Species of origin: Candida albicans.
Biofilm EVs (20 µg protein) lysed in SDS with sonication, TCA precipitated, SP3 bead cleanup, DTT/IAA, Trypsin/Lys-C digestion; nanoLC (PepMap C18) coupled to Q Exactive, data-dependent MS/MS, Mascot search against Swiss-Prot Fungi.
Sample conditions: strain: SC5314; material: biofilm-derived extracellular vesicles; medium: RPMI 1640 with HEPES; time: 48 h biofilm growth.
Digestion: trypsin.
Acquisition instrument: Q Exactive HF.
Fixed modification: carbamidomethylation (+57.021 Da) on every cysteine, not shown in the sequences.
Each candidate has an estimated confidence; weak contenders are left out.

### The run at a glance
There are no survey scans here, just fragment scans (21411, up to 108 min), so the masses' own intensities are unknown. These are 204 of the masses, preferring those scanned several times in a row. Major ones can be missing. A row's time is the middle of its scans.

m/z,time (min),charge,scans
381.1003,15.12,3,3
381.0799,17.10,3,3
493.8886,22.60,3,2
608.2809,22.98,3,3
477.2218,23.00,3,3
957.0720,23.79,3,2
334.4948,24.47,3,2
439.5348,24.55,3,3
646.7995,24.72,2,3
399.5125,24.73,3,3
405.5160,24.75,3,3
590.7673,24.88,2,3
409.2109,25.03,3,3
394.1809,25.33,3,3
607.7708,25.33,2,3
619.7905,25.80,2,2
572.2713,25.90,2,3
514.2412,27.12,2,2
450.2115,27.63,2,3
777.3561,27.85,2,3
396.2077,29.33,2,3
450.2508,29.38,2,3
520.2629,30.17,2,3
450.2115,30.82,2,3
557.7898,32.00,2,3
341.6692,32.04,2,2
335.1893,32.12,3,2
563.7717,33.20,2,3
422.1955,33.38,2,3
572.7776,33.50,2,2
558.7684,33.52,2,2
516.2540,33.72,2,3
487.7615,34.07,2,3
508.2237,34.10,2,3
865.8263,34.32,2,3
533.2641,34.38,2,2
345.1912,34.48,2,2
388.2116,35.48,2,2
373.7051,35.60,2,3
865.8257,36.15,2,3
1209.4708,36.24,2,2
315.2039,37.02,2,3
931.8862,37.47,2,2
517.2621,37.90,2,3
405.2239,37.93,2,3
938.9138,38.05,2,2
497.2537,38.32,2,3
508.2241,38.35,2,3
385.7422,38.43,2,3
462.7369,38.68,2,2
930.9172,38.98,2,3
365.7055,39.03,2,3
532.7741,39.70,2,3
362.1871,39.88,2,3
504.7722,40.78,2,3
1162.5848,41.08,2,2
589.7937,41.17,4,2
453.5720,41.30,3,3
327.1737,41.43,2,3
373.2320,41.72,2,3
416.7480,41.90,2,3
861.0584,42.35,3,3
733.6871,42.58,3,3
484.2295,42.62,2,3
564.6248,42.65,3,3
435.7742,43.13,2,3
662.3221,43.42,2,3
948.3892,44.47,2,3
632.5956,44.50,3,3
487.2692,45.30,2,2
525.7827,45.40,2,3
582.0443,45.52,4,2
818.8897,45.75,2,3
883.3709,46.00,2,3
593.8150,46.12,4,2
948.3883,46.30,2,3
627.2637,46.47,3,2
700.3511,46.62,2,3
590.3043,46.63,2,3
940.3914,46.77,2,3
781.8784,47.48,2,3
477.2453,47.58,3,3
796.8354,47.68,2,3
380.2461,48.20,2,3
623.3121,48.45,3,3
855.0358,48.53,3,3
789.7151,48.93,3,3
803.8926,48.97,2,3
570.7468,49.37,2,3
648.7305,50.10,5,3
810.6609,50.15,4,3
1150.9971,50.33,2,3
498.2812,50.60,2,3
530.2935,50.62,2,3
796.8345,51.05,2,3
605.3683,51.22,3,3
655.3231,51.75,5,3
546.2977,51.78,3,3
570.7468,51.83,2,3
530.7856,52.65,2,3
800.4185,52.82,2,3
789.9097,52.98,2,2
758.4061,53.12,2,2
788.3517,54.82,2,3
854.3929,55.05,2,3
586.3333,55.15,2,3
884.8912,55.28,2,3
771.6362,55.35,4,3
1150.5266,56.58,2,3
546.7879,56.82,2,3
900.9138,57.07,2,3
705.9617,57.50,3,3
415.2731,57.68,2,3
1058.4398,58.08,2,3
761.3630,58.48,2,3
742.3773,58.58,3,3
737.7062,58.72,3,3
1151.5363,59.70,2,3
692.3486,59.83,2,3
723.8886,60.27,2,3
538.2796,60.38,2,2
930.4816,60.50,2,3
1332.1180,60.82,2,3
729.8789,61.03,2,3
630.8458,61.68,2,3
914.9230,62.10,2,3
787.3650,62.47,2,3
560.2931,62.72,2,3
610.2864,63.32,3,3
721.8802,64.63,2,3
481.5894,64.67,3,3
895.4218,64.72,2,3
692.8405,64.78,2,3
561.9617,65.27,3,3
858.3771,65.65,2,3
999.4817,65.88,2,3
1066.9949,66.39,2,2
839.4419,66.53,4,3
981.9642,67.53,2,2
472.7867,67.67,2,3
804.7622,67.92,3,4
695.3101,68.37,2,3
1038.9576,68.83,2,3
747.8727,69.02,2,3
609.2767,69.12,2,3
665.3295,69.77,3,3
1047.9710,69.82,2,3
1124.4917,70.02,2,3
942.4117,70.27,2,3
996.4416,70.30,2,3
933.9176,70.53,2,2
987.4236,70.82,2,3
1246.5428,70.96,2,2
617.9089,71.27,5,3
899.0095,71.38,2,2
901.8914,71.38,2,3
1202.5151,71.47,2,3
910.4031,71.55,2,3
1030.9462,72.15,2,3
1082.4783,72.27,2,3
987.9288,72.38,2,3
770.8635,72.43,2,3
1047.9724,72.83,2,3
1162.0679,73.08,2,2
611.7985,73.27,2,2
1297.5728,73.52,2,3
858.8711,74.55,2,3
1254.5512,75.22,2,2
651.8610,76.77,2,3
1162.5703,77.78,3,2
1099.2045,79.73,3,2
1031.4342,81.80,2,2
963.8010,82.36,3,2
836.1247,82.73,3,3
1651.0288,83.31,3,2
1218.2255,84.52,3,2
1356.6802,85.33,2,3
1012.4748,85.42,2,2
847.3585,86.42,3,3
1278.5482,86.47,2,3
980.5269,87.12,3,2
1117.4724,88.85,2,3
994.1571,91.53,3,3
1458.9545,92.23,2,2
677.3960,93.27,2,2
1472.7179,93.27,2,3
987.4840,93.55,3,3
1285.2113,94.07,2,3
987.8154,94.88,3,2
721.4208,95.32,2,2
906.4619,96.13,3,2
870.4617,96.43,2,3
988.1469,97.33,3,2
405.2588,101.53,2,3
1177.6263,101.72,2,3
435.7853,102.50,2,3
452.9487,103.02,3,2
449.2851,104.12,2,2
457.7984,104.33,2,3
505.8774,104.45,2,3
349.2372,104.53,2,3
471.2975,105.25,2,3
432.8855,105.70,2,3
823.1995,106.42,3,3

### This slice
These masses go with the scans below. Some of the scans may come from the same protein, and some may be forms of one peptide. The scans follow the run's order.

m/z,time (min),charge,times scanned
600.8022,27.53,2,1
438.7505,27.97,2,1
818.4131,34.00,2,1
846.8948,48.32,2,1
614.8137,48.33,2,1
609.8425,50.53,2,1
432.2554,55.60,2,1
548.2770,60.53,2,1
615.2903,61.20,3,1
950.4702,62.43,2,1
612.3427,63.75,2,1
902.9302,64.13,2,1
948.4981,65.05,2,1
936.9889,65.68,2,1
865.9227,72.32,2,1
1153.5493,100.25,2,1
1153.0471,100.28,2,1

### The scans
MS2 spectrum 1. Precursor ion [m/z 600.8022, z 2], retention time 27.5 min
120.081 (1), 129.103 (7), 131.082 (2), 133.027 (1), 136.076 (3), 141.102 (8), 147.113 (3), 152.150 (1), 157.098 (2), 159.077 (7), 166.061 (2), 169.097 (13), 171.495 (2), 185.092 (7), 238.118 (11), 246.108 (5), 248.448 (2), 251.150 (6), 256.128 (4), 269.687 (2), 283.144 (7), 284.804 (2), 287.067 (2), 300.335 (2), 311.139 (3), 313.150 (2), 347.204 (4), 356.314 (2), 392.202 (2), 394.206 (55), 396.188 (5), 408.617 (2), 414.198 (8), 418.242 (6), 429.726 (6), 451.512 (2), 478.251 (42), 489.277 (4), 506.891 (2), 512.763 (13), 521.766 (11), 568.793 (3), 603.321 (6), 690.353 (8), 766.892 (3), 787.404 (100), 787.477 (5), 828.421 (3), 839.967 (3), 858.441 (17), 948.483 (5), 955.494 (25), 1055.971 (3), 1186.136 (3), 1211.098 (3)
Annotation:
ion	m/z
y3 +ATR	347.204
y4 +A	418.242
y5 +A	489.277
y6 +N	603.321
y7 +S	690.353
y8 +P	787.404
y8²⁺	394.206
y9 +A	858.441
y9²⁺	429.726
y10 +P	955.494
y10²⁺	478.251
y11²⁺ +S	521.766
b2 +TG	159.077
b3 +S	246.108
b5 +PA	414.198
y11-H2O²⁺	512.763
b5-H2O	396.188
a2	131.082
internal PA-CO	141.102
internal SP-CO	157.098
internal PA	169.097
internal SP	185.092
internal SPA-H2O	238.118
internal SPA	256.128
internal GSPA	313.150
Interpretation: TGSPAPSNAAATR
Confidence: 99%
Alternative assignments: none
Protein: Coatomer subunit delta (RET2, A0A1D8PND9)

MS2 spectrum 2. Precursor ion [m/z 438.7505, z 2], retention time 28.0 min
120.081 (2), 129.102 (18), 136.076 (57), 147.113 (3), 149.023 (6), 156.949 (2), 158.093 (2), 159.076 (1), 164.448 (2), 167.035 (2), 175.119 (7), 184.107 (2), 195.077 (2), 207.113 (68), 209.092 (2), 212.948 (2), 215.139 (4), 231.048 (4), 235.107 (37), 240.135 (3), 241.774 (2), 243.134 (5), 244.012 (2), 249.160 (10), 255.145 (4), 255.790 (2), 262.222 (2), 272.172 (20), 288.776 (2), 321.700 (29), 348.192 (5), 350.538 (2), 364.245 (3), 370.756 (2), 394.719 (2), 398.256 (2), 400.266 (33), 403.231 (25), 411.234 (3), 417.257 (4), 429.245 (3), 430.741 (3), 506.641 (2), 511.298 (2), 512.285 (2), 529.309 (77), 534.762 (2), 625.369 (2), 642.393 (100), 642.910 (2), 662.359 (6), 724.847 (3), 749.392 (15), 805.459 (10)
Annotation:
ion	m/z
y1 +R	175.119
y2 +P	272.172
y3 +K	400.266
y4 +E	529.309
y5 +L	642.393
y5²⁺	321.700
y6 +Y	805.459
y6²⁺	403.231
b2 +AY	235.107
b3 +L	348.192
y1-NH3	158.093
y2-NH3	255.145
y4-H2O	511.298
y4-NH3	512.285
y5-NH3	625.369
y6-NH3²⁺	394.719
a2	207.113
internal LE-CO	215.139
internal LE	243.134
Imm-Y	136.076
Interpretation: AYLEKPR
Confidence: 99%
Alternative assignments: none
Protein: Phospho-2-dehydro-3-deoxyheptonate aldolase, tyrosine-inhibited (ARO4, P79023) (or a close relative)

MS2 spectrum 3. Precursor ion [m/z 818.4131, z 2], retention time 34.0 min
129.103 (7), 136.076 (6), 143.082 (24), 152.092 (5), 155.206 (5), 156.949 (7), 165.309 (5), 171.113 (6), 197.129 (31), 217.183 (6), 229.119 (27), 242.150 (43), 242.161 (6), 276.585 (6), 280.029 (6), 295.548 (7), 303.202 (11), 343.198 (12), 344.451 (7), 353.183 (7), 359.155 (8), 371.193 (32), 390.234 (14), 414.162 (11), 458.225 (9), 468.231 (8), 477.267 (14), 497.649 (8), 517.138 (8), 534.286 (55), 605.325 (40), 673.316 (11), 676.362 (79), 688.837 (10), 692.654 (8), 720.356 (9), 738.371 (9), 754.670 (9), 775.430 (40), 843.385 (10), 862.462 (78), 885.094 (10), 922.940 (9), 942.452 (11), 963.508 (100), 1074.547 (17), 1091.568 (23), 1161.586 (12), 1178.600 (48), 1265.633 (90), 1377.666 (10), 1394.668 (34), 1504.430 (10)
Annotation:
ion	m/z
y3 +GVK	303.202
y4 +S	390.234
y5 +S	477.267
y6 +G	534.286
y7 +A	605.325
y8 +A	676.362
y9 +V	775.430
y10 +S	862.462
y11 +T	963.508
y12 +Q	1091.568
y13 +S	1178.600
y14 +S	1265.633
y15 +E	1394.668
b2 +AA	143.082
b3 +V	242.150
b4 +E	371.193
b5 +S	458.225
b7 +SQ	673.316
y1-H2O	129.103
y12-NH3	1074.547
y15-H2O²⁺	688.837
y16-H2O²⁺	738.371
b4-H2O	353.183
b9-H2O	843.385
b10-H2O	942.452
a4	343.198
internal AV	171.113
internal VE	229.119
Interpretation: AAVESSQTSVAAGSSGVK
Confidence: 99%
Alternative assignments: none
Protein: Coatomer subunit delta (RET2, A0A1D8PND9)

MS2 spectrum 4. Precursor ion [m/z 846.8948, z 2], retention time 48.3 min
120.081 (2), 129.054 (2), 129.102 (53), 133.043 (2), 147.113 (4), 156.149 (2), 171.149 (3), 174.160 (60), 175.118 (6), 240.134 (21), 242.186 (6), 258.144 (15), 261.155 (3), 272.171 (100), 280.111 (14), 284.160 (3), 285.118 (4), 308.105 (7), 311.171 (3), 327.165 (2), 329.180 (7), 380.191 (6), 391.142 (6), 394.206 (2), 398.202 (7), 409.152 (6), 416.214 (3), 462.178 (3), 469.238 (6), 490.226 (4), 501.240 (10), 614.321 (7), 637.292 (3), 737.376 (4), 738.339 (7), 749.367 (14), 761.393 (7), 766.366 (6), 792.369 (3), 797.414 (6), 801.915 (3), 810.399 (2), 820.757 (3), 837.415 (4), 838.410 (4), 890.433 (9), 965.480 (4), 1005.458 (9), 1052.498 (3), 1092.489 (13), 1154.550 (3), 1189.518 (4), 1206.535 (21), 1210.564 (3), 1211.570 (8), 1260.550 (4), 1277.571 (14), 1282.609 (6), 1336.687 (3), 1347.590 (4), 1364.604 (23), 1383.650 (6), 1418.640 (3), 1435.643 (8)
Annotation:
ion	m/z
y1 +R	175.118
y2 +P	272.171
y4 +ND	501.240
y5 +I	614.321
y6 +F	761.393
y7 +E	890.433
y8 +D	1005.458
y9 +S	1092.489
y10 +N	1206.535
y11 +A	1277.571
y12 +S	1364.604
y13 +A	1435.643
b3 +GSI	258.144
b4 +A	329.180
b5 +S	416.214
y10-NH3	1189.518
y11-NH3	1260.550
b3-H2O	240.134
b4-H2O	311.171
b5-H2O	398.202
b6-H2O	469.238
Imm-F	120.081
Interpretation: GSIASANSDEFINDPR
Confidence: 99%
Alternative assignments: none
Protein: F1F0 ATP synthase subunit i (ATP18, A0A1D8PG50)
Probable second peptide in the scan: CFTAGTNTVTFNDGGK (2+), giving y1 147.113, y3 261.155, b2 308.105, b3 409.152, y5 490.226, y6 637.292, y7 738.339, y10 1052.498, y12 1210.564

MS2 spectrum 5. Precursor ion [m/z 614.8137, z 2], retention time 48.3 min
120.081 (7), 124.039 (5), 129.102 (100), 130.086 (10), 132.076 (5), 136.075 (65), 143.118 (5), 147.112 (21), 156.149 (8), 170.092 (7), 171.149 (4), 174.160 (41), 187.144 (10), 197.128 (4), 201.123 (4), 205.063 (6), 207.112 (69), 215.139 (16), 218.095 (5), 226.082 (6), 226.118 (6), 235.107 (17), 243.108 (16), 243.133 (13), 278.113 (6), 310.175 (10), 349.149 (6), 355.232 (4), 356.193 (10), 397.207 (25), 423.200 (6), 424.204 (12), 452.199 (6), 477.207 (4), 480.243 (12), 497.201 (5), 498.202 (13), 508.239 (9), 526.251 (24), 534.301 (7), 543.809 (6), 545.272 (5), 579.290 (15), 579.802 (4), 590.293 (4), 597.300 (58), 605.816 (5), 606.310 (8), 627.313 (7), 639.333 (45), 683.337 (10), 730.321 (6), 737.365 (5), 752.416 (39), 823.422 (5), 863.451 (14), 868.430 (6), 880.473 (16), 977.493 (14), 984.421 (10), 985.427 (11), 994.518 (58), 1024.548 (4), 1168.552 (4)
Annotation:
ion	m/z
y1 +K	147.112
y2 +Y	310.175
y3 +S	397.207
y4 +E	526.251
y5 +L	639.333
y6 +L	752.416
y7 +Q	880.473
y8 +N	994.518
y9²⁺ +Y	579.290
b2 +AY	235.107
b3 +N	349.149
b4 +Q	477.207
b5 +L	590.293
y1-H2O	129.102
y1-NH3	130.086
y4-H2O	508.239
y7-NH3	863.451
y8-NH3	977.493
a2	207.112
internal LE-CO	215.139
internal NQ	243.108
internal LE	243.133
internal YN	278.113
internal QLL	355.232
internal NQL	356.193
Imm-Y	136.075
Interpretation: AYNQLLESYK
Confidence: 99%
Alternative assignments: none
Protein: Proteasome regulatory particle lid subunit (RPN7, A0A1D8PTV0)

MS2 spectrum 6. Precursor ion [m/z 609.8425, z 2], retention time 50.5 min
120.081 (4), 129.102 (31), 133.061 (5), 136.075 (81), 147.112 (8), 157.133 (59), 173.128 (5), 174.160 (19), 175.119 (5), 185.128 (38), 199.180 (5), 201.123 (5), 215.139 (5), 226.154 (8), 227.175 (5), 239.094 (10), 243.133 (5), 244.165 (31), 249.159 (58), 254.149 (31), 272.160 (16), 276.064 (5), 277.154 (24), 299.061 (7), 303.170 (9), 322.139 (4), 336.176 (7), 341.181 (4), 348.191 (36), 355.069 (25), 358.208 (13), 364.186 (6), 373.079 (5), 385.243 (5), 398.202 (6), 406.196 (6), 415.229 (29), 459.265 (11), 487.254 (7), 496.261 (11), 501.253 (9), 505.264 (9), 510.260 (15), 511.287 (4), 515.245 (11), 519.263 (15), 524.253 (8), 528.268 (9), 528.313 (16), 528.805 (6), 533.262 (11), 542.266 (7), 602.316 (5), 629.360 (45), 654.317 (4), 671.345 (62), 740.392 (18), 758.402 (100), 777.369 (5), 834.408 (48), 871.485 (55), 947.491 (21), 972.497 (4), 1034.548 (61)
Annotation:
ion	m/z
y1 +K	147.112
y2 +P	244.165
y3 +N	358.208
y4 +G	415.229
y5 +I	528.313
y6 +T	629.360
y7 +E	758.402
y8 +I	871.485
y9 +Y	1034.548
b2 +AI	185.128
b3 +Y	348.191
y1-H2O	129.102
y2-H2O	226.154
y3-NH3	341.181
y4-NH3	398.202
y5-NH3	511.287
y7-H2O	740.392
a2	157.133
internal TI	215.139
internal IE	243.133
internal IY-CO	249.159
internal TIG-H2O	254.149
internal TIG	272.160
internal IY	277.154
internal YIE	406.196
Imm-Y	136.075
Interpretation: AIYIETIGNPK
Confidence: 99%
Alternative assignments: none
Protein: Homocysteine/cysteine synthase (MET15, Q59US5)

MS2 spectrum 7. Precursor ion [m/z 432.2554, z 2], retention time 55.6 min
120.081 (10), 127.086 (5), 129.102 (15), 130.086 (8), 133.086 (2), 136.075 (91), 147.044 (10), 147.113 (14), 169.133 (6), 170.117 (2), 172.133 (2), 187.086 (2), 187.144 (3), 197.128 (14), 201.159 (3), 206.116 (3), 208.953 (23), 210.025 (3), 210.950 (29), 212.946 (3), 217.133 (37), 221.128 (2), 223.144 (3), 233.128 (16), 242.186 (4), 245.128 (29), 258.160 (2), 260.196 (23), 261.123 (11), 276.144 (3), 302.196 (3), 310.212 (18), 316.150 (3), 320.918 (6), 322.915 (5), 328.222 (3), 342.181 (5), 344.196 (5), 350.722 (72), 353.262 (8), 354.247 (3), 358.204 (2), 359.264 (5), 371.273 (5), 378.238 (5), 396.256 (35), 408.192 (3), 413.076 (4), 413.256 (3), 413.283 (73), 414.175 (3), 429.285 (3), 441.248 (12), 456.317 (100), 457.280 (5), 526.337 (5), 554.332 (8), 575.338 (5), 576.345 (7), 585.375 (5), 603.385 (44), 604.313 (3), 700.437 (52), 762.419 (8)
Annotation:
ion	m/z
y1 +K	147.113
y2 +L	260.196
y3 +V	359.264
y4 +P	456.317
y5 +F	603.385
y5²⁺	302.196
y6 +P	700.437
y6²⁺	350.722
b2 +YP	261.123
b3 +F	408.192
b5 +PV	604.313
y1-H2O	129.102
y1-NH3	130.086
y2-H2O	242.186
a2	233.128
internal PV-CO	169.133
internal PV	197.128
internal PF-CO	217.133
internal PF	245.128
internal PVL	310.212
internal PFP	342.181
internal FPV	344.196
internal PFPV	441.248
internal FPVL	457.280
internal PFPVL	554.332
Imm-F	120.081
Imm-Y	136.075
Interpretation: YPFPVLK
Confidence: 99%
Alternative assignments: none
Protein: F1F0 ATP synthase subunit i (ATP18, A0A1D8PG50)

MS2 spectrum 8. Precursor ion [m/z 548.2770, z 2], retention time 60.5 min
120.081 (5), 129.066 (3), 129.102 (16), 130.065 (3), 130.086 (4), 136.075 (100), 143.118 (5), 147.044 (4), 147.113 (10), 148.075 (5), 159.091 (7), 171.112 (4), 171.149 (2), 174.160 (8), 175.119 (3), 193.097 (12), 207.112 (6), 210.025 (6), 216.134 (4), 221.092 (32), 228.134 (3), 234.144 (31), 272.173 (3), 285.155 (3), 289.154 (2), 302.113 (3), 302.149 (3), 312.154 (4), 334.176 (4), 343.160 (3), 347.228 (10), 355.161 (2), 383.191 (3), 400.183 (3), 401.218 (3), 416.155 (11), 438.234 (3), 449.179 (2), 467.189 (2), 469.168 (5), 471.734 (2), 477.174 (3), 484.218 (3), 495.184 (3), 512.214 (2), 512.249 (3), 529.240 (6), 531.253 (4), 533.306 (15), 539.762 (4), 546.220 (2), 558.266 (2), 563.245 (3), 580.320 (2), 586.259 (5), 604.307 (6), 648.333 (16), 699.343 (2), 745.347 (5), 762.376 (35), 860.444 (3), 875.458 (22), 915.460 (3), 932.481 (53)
Annotation:
ion	m/z
y1 +K	147.113
y2 +S	234.144
y3 +I	347.228
y4 +W	533.306
y5 +D	648.333
y6 +N	762.376
y7 +L	875.458
y7²⁺	438.234
y8 +G	932.481
b2 +YG	221.092
b3 +L	334.176
b5 +ND	563.245
y1-H2O	129.102
y1-NH3	130.086
y2-H2O	216.134
y6-NH3	745.347
y8-NH3	915.460
b5-NH3	546.220
a2	193.097
precursor-NH3²⁺	539.762
internal GL-CO	143.118
internal GL	171.112
internal LN	228.134
internal GLN	285.155
internal DW	302.113
internal LND	343.160
internal GLND	400.183
internal NDW	416.155
internal LNDW	529.240
Imm-Y	136.075
Imm-W	159.091
Interpretation: YGLNDWISK
Confidence: 99%
Alternative assignments: none
Protein: Protein PBDC1 homolog (CAALFM_CR09240CA, A0A1D8PTY0)

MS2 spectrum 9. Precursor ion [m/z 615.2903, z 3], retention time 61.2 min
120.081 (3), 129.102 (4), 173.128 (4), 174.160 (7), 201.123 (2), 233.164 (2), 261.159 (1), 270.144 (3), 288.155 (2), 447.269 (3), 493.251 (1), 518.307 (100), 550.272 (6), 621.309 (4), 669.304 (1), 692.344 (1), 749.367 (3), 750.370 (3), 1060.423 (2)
Annotation: none made
Interpretation: unknown

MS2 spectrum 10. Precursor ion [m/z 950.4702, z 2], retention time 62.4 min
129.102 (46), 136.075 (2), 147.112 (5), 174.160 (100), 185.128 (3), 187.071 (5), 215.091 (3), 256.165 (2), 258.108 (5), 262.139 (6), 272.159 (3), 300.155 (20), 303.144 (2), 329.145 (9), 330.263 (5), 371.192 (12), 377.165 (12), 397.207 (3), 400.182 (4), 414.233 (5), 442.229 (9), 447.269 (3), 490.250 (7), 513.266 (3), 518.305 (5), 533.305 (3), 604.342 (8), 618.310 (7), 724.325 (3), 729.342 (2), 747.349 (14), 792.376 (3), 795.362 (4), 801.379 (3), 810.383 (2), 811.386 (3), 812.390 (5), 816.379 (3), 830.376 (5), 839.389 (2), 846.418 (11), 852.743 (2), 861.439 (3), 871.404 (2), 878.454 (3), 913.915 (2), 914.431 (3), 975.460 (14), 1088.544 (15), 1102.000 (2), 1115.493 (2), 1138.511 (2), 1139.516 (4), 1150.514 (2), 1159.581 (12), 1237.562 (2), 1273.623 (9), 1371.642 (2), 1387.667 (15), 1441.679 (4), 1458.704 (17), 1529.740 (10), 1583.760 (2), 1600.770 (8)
Annotation:
ion	m/z
y1 +K	147.112
y2 +D	262.139
y3 +D	377.165
y4 +I	490.250
y5 +Q	618.310
y6 +E	747.349
y7 +V	846.418
y8 +E	975.460
y9 +L	1088.544
y10 +A	1159.581
y11 +N	1273.623
y12 +N	1387.667
y13 +A	1458.704
y14 +A	1529.740
y15 +A	1600.770
b2 +DA	187.071
b3 +I	300.155
b4 +A	371.192
b5 +A	442.229
b6 +A	513.266
b9 +NNA	812.390
y1-H2O	129.102
y6-H2O	729.342
y13-NH3	1441.679
y15-NH3	1583.760
y15-NH3²⁺	792.376
b8-NH3	724.325
b9-NH3	795.362
a3	272.159
a5	414.233
internal AI	185.128
internal AIA	256.165
internal EQ	258.108
Interpretation: DAIAAANNALEVEQIDDK
Confidence: 99%
Alternative assignments: none
Protein: Peptidyl-prolyl cis-trans isomerase D (CPR6, Q5ACI8)

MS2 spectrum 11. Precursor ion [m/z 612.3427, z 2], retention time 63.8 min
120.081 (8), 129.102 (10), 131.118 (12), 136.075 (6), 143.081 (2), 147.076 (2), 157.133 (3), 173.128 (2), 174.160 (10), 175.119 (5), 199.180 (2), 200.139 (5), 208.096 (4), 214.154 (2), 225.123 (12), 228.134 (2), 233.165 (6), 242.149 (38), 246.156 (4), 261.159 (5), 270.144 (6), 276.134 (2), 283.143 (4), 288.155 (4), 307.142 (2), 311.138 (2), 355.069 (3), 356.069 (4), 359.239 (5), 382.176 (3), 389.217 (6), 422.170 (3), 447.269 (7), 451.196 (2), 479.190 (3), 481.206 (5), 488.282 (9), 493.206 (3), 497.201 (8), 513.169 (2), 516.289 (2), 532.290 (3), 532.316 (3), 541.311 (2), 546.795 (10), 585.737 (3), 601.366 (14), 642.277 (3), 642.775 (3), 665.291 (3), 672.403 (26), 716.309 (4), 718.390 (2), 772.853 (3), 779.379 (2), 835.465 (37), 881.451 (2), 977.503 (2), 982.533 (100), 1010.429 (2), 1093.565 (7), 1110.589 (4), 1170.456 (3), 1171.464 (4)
Annotation:
ion	m/z
y1 +R	175.119
y2 +A	246.156
y3 +I	359.239
y4 +E	488.282
y5 +I	601.366
y6 +A	672.403
y7 +Y	835.465
y8 +F	982.533
y9 +Q	1110.589
b2 +IQ	242.149
b3 +F	389.217
y9-NH3	1093.565
y9-H2O²⁺	546.795
b2-NH3	225.123
b6-H2O	718.390
a2	214.154
internal QF	276.134
internal FY-CO	283.143
internal FY	311.138
internal FYA	382.176
Imm-F	120.081
Imm-Y	136.075
Interpretation: IQFYAIEIAR
Confidence: 99%
Alternative assignments: none
Protein: Protein PBDC1 homolog (CAALFM_CR09240CA, A0A1D8PTY0)

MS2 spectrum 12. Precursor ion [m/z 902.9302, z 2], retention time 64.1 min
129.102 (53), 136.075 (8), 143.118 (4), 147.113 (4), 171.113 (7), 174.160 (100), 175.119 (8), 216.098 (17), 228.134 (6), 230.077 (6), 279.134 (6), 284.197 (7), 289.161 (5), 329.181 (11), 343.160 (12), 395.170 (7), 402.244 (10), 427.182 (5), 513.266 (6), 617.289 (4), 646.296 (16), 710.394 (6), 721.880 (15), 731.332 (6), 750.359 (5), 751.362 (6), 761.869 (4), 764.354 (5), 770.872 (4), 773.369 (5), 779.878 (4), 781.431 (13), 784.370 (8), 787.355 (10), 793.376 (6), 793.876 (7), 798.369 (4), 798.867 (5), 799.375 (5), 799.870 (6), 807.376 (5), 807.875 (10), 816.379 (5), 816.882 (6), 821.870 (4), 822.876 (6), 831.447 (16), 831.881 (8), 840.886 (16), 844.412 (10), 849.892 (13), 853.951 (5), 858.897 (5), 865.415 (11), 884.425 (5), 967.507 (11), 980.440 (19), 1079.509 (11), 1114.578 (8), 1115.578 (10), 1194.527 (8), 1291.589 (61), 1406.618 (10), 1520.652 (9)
Annotation:
ion	m/z
y1 +R	175.119
y2 +N	289.161
y3 +I	402.244
y7	865.415
y8 +D	980.440
y9 +V	1079.509
y10 +D	1194.527
y11 +P	1291.589
y11²⁺	646.296
y12 +D	1406.618
y13 +N	1520.652
b2 +GL	171.113
b3 +I	284.197
b5 +ND	513.266
a2	143.118
internal IND	343.160
internal DPDV	427.182
Interpretation: GLINDPDVDNSFDINR with an M+1 precursor
Confidence: 99%
Alternative assignments: none
Protein: Phospho-2-dehydro-3-deoxyheptonate aldolase, tyrosine-inhibited (ARO4, P79023)

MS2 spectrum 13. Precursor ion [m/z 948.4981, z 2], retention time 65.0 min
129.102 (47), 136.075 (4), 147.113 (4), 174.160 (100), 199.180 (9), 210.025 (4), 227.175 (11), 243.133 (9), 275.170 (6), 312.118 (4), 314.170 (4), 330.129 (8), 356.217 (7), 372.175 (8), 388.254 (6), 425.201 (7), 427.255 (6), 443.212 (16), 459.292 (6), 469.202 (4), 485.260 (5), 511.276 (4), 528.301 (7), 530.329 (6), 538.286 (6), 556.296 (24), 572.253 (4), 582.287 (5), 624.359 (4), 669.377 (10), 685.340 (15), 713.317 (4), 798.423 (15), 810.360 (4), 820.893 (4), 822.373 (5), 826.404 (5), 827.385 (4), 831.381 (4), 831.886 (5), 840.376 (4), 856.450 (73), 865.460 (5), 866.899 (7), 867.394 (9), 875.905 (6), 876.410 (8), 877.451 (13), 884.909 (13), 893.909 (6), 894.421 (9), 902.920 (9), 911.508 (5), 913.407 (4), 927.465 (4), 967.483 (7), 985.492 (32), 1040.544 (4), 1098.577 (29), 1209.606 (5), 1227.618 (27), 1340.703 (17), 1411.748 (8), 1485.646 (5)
Annotation:
ion	m/z
y1 +K	147.113
y2 +Q	275.170
y3 +I	388.254
y4 +A	459.292
y5 +A	530.329
y8 +PND	856.450
y9 +E	985.492
y10 +L	1098.577
y11 +E	1227.618
y12 +L	1340.703
y13 +A	1411.748
b2 +IL	227.175
b3 +E	356.217
b4 +E	485.260
b5 +A	556.296
b6 +L	669.377
b7 +E	798.423
b8 +L	911.508
b9 +E	1040.544
y1-H2O	129.102
y9-H2O	967.483
y11-H2O	1209.606
y15-H2O²⁺	826.404
b5-H2O	538.286
a2	199.180
a5	528.301
internal LE	243.133
internal EEA-H2O	312.118
internal EAL	314.170
internal EEA	330.129
internal LEE	372.175
internal ALEL	427.255
internal LEEA	443.212
internal PNDAA	469.202
internal PNDAAI	582.287
Interpretation: ILEEALELEPNDAAIQK
Confidence: 99%
Alternative assignments: none
Protein: Peptidyl-prolyl cis-trans isomerase D (CPR6, Q5ACI8)

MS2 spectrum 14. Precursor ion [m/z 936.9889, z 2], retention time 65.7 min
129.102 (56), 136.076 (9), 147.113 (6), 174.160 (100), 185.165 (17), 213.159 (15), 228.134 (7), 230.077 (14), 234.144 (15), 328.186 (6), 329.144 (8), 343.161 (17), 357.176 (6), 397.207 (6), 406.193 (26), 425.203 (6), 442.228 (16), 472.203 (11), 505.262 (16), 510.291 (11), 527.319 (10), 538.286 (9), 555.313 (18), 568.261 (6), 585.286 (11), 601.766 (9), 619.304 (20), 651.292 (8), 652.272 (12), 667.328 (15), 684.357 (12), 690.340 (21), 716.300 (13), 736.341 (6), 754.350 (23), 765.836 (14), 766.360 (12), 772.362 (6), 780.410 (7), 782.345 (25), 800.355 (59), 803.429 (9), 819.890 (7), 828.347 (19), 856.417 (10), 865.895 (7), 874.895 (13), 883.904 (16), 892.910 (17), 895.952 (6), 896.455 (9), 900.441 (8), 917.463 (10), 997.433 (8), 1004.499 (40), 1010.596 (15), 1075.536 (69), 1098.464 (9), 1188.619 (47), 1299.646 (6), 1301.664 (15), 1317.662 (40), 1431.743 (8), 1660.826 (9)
Annotation:
ion	m/z
y1 +K	147.113
y2 +S	234.144
y4 +GD	406.193
y5 +V	505.262
y6 +N	619.304
y7 +A	690.340
y8 +L	803.429
y9 +N	917.463
y10 +S	1004.499
y11 +A	1075.536
y12 +I	1188.619
y13 +E	1317.662
b2 +LV	213.159
b3 +D	328.186
b4 +N	442.228
b5 +L	555.313
b6 +E	684.357
y1-H2O	129.102
y9-NH3	900.441
y13-H2O	1299.646
b4-NH3	425.203
b5-NH3	538.286
b6-NH3	667.328
b7-NH3	780.410
a2	185.165
a5	527.319
internal NL	228.134
internal DN	230.077
internal VDN	329.144
internal DNL	343.161
internal NLE	357.176
internal DNLE	472.203
Interpretation: LVDNLEIASNLANVGDSK with an M+1 precursor
Confidence: 99%
Alternative assignments: none
Protein: Homocysteine/cysteine synthase (MET15, Q59US5)

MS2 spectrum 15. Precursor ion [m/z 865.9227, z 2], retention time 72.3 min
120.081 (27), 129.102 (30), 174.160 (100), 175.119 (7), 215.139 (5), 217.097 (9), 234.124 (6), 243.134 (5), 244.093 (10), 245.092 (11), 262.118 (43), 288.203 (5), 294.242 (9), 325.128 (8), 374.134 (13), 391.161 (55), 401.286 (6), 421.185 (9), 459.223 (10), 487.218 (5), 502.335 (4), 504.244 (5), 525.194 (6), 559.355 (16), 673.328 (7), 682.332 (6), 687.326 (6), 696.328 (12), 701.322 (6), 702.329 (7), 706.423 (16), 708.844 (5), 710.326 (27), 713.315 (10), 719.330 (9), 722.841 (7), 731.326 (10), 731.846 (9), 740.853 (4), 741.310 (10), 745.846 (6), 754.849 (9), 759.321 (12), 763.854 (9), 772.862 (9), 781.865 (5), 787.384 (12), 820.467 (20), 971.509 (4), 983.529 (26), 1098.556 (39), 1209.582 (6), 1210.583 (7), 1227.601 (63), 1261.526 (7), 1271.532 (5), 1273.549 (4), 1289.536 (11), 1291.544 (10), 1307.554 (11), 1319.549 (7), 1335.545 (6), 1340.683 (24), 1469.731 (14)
Annotation:
ion	m/z
y1 +R	175.119
y2 +L	288.203
y3 +L	401.286
y4 +T	502.335
y5 +G	559.355
y6 +F	706.423
y7 +N	820.467
y8 +Y	983.529
y9 +D	1098.556
y10 +E	1227.601
y11 +I	1340.683
y12 +E	1469.731
b2 +FN	262.118
b3 +E	391.161
b4 +I	504.244
y10-H2O	1209.582
y10-NH3	1210.583
b2-NH3	245.092
b3-NH3	374.134
b4-NH3	487.218
a2	234.124
internal TL	215.139
internal EI	243.134
internal NE	244.093
Imm-F	120.081
Interpretation: FNEIEDYNFGTLLR
Confidence: 99%
Alternative assignments: none
Protein: Protein PBDC1 homolog (CAALFM_CR09240CA, A0A1D8PTY0)

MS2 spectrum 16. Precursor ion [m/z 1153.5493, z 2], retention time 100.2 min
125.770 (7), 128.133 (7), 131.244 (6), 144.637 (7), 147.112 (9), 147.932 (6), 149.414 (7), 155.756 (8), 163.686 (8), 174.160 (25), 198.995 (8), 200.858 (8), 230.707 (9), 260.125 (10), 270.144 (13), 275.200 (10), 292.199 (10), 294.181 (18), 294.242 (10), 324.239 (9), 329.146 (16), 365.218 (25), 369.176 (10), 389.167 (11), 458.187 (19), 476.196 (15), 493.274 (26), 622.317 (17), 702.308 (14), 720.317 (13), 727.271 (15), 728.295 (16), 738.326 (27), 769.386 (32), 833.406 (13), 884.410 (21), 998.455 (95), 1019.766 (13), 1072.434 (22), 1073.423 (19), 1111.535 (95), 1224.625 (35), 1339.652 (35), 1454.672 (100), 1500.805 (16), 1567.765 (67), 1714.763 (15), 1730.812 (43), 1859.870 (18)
Annotation:
ion	m/z
y1 +K	147.112
y2 +F	294.181
y3 +A	365.218
y4 +Q	493.274
y5 +E	622.317
y6 +F	769.386
y7 +D	884.410
y8 +N	998.455
y9 +I	1111.535
y10 +I	1224.625
y11 +D	1339.652
y12 +D	1454.672
y13 +I	1567.765
y14 +Y	1730.812
y15 +E	1859.870
b7	738.326
b3-H2O	270.144
b7-H2O	720.317
b8-H2O	833.406
internal TGT	260.125
internal EQA	329.146
internal TGTE	389.167
Interpretation: VSTGTEYIDDIINDFEQAFK with an M+1 precursor
Confidence: 99%
Alternative assignments: none
Protein: Homocysteine/cysteine synthase (MET15, Q59US5)

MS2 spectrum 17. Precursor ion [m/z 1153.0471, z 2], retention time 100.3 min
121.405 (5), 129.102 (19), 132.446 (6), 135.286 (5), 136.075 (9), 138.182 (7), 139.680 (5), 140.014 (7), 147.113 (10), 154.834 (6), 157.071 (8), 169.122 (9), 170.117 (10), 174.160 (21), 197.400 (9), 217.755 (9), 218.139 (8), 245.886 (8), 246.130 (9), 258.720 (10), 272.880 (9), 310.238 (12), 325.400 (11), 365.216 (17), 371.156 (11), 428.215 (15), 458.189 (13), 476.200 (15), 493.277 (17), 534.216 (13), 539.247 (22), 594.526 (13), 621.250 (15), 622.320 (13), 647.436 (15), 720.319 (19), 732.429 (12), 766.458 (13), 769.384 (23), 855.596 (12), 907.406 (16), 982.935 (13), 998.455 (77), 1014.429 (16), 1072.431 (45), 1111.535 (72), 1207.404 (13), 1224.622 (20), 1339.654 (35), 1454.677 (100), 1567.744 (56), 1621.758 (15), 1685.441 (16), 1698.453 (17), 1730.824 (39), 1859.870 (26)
Annotation:
ion	m/z
y1 +K	147.113
y3 +AF	365.216
y4 +Q	493.277
y5 +E	622.320
y6 +F	769.384
y8 +ND	998.455
y9 +I	1111.535
y10 +I	1224.622
y11 +D	1339.654
y12 +D	1454.677
y13 +I	1567.744
y14 +Y	1730.824
y15 +E	1859.870
y1-H2O	129.102
b5-H2O	428.215
b7-H2O	720.319
Imm-Y	136.075
Interpretation: VSTGTEYIDDIINDFEQAFK
Confidence: 99%
Alternative assignments: none
Protein: Homocysteine/cysteine synthase (MET15, Q59US5)

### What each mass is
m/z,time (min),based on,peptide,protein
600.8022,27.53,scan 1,TGSPAPSNAAATR,RET2
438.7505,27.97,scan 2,AYLEKPR,ARO4 (or a close relative)
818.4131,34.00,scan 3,AAVESSQTSVAAGSSGVK,RET2
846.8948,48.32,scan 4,GSIASANSDEFINDPR,ATP18
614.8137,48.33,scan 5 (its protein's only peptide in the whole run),AYNQLLESYK,RPN7 (rests on one peptide)
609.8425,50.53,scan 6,AIYIETIGNPK,MET15
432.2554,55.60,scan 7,YPFPVLK,ATP18
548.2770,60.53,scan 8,YGLNDWISK,Protein PBDC1 homolog (A0A1D8PTY0)
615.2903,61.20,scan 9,unknown,-
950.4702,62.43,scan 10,DAIAAANNALEVEQIDDK,CPR6
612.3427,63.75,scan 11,IQFYAIEIAR,Protein PBDC1 homolog (A0A1D8PTY0)
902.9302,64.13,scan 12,GLINDPDVDNSFDINR with an M+1 precursor,ARO4
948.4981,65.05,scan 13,ILEEALELEPNDAAIQK,CPR6
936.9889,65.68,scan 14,LVDNLEIASNLANVGDSK with an M+1 precursor,MET15
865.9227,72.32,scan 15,FNEIEDYNFGTLLR,Protein PBDC1 homolog (A0A1D8PTY0)
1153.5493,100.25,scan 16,VSTGTEYIDDIINDFEQAFK with an M+1 precursor,MET15
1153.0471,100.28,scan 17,VSTGTEYIDDIINDFEQAFK,MET15

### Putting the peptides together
- Scans 1 and 3: 2 peptides of Coatomer subunit delta (RET2, A0A1D8PND9). These scans cover residues 274-291 and 298-310 of its 573 residues.
- Scans 2 and 12: 2 peptides of Phospho-2-dehydro-3-deoxyheptonate aldolase, tyrosine-inhibited (ARO4, P79023). These scans cover residues 98-104 and 111-126 of its 370 residues. 1 of the peptides could also come from a close relative.
- Scans 4 and 7: 2 peptides of F1F0 ATP synthase subunit i (ATP18, A0A1D8PG50). These scans cover residues 7-13 and 32-47 of its 64 residues.
- Scans 6, 14, 16 and 17: 3 peptides of Homocysteine/cysteine synthase (MET15, Q59US5). These scans cover residues 148-158, 368-385 and 416-435 of its 440 residues.
- Scans 8, 11 and 15: 3 peptides of Protein PBDC1 homolog (CAALFM_CR09240CA, A0A1D8PTY0). These scans cover residues 94-107, 125-134 and 137-145 of its 147 residues.
- Scans 10 and 13: 2 peptides of Peptidyl-prolyl cis-trans isomerase D (CPR6, Q5ACI8). These scans cover residues 286-303 and 328-344 of its 369 residues.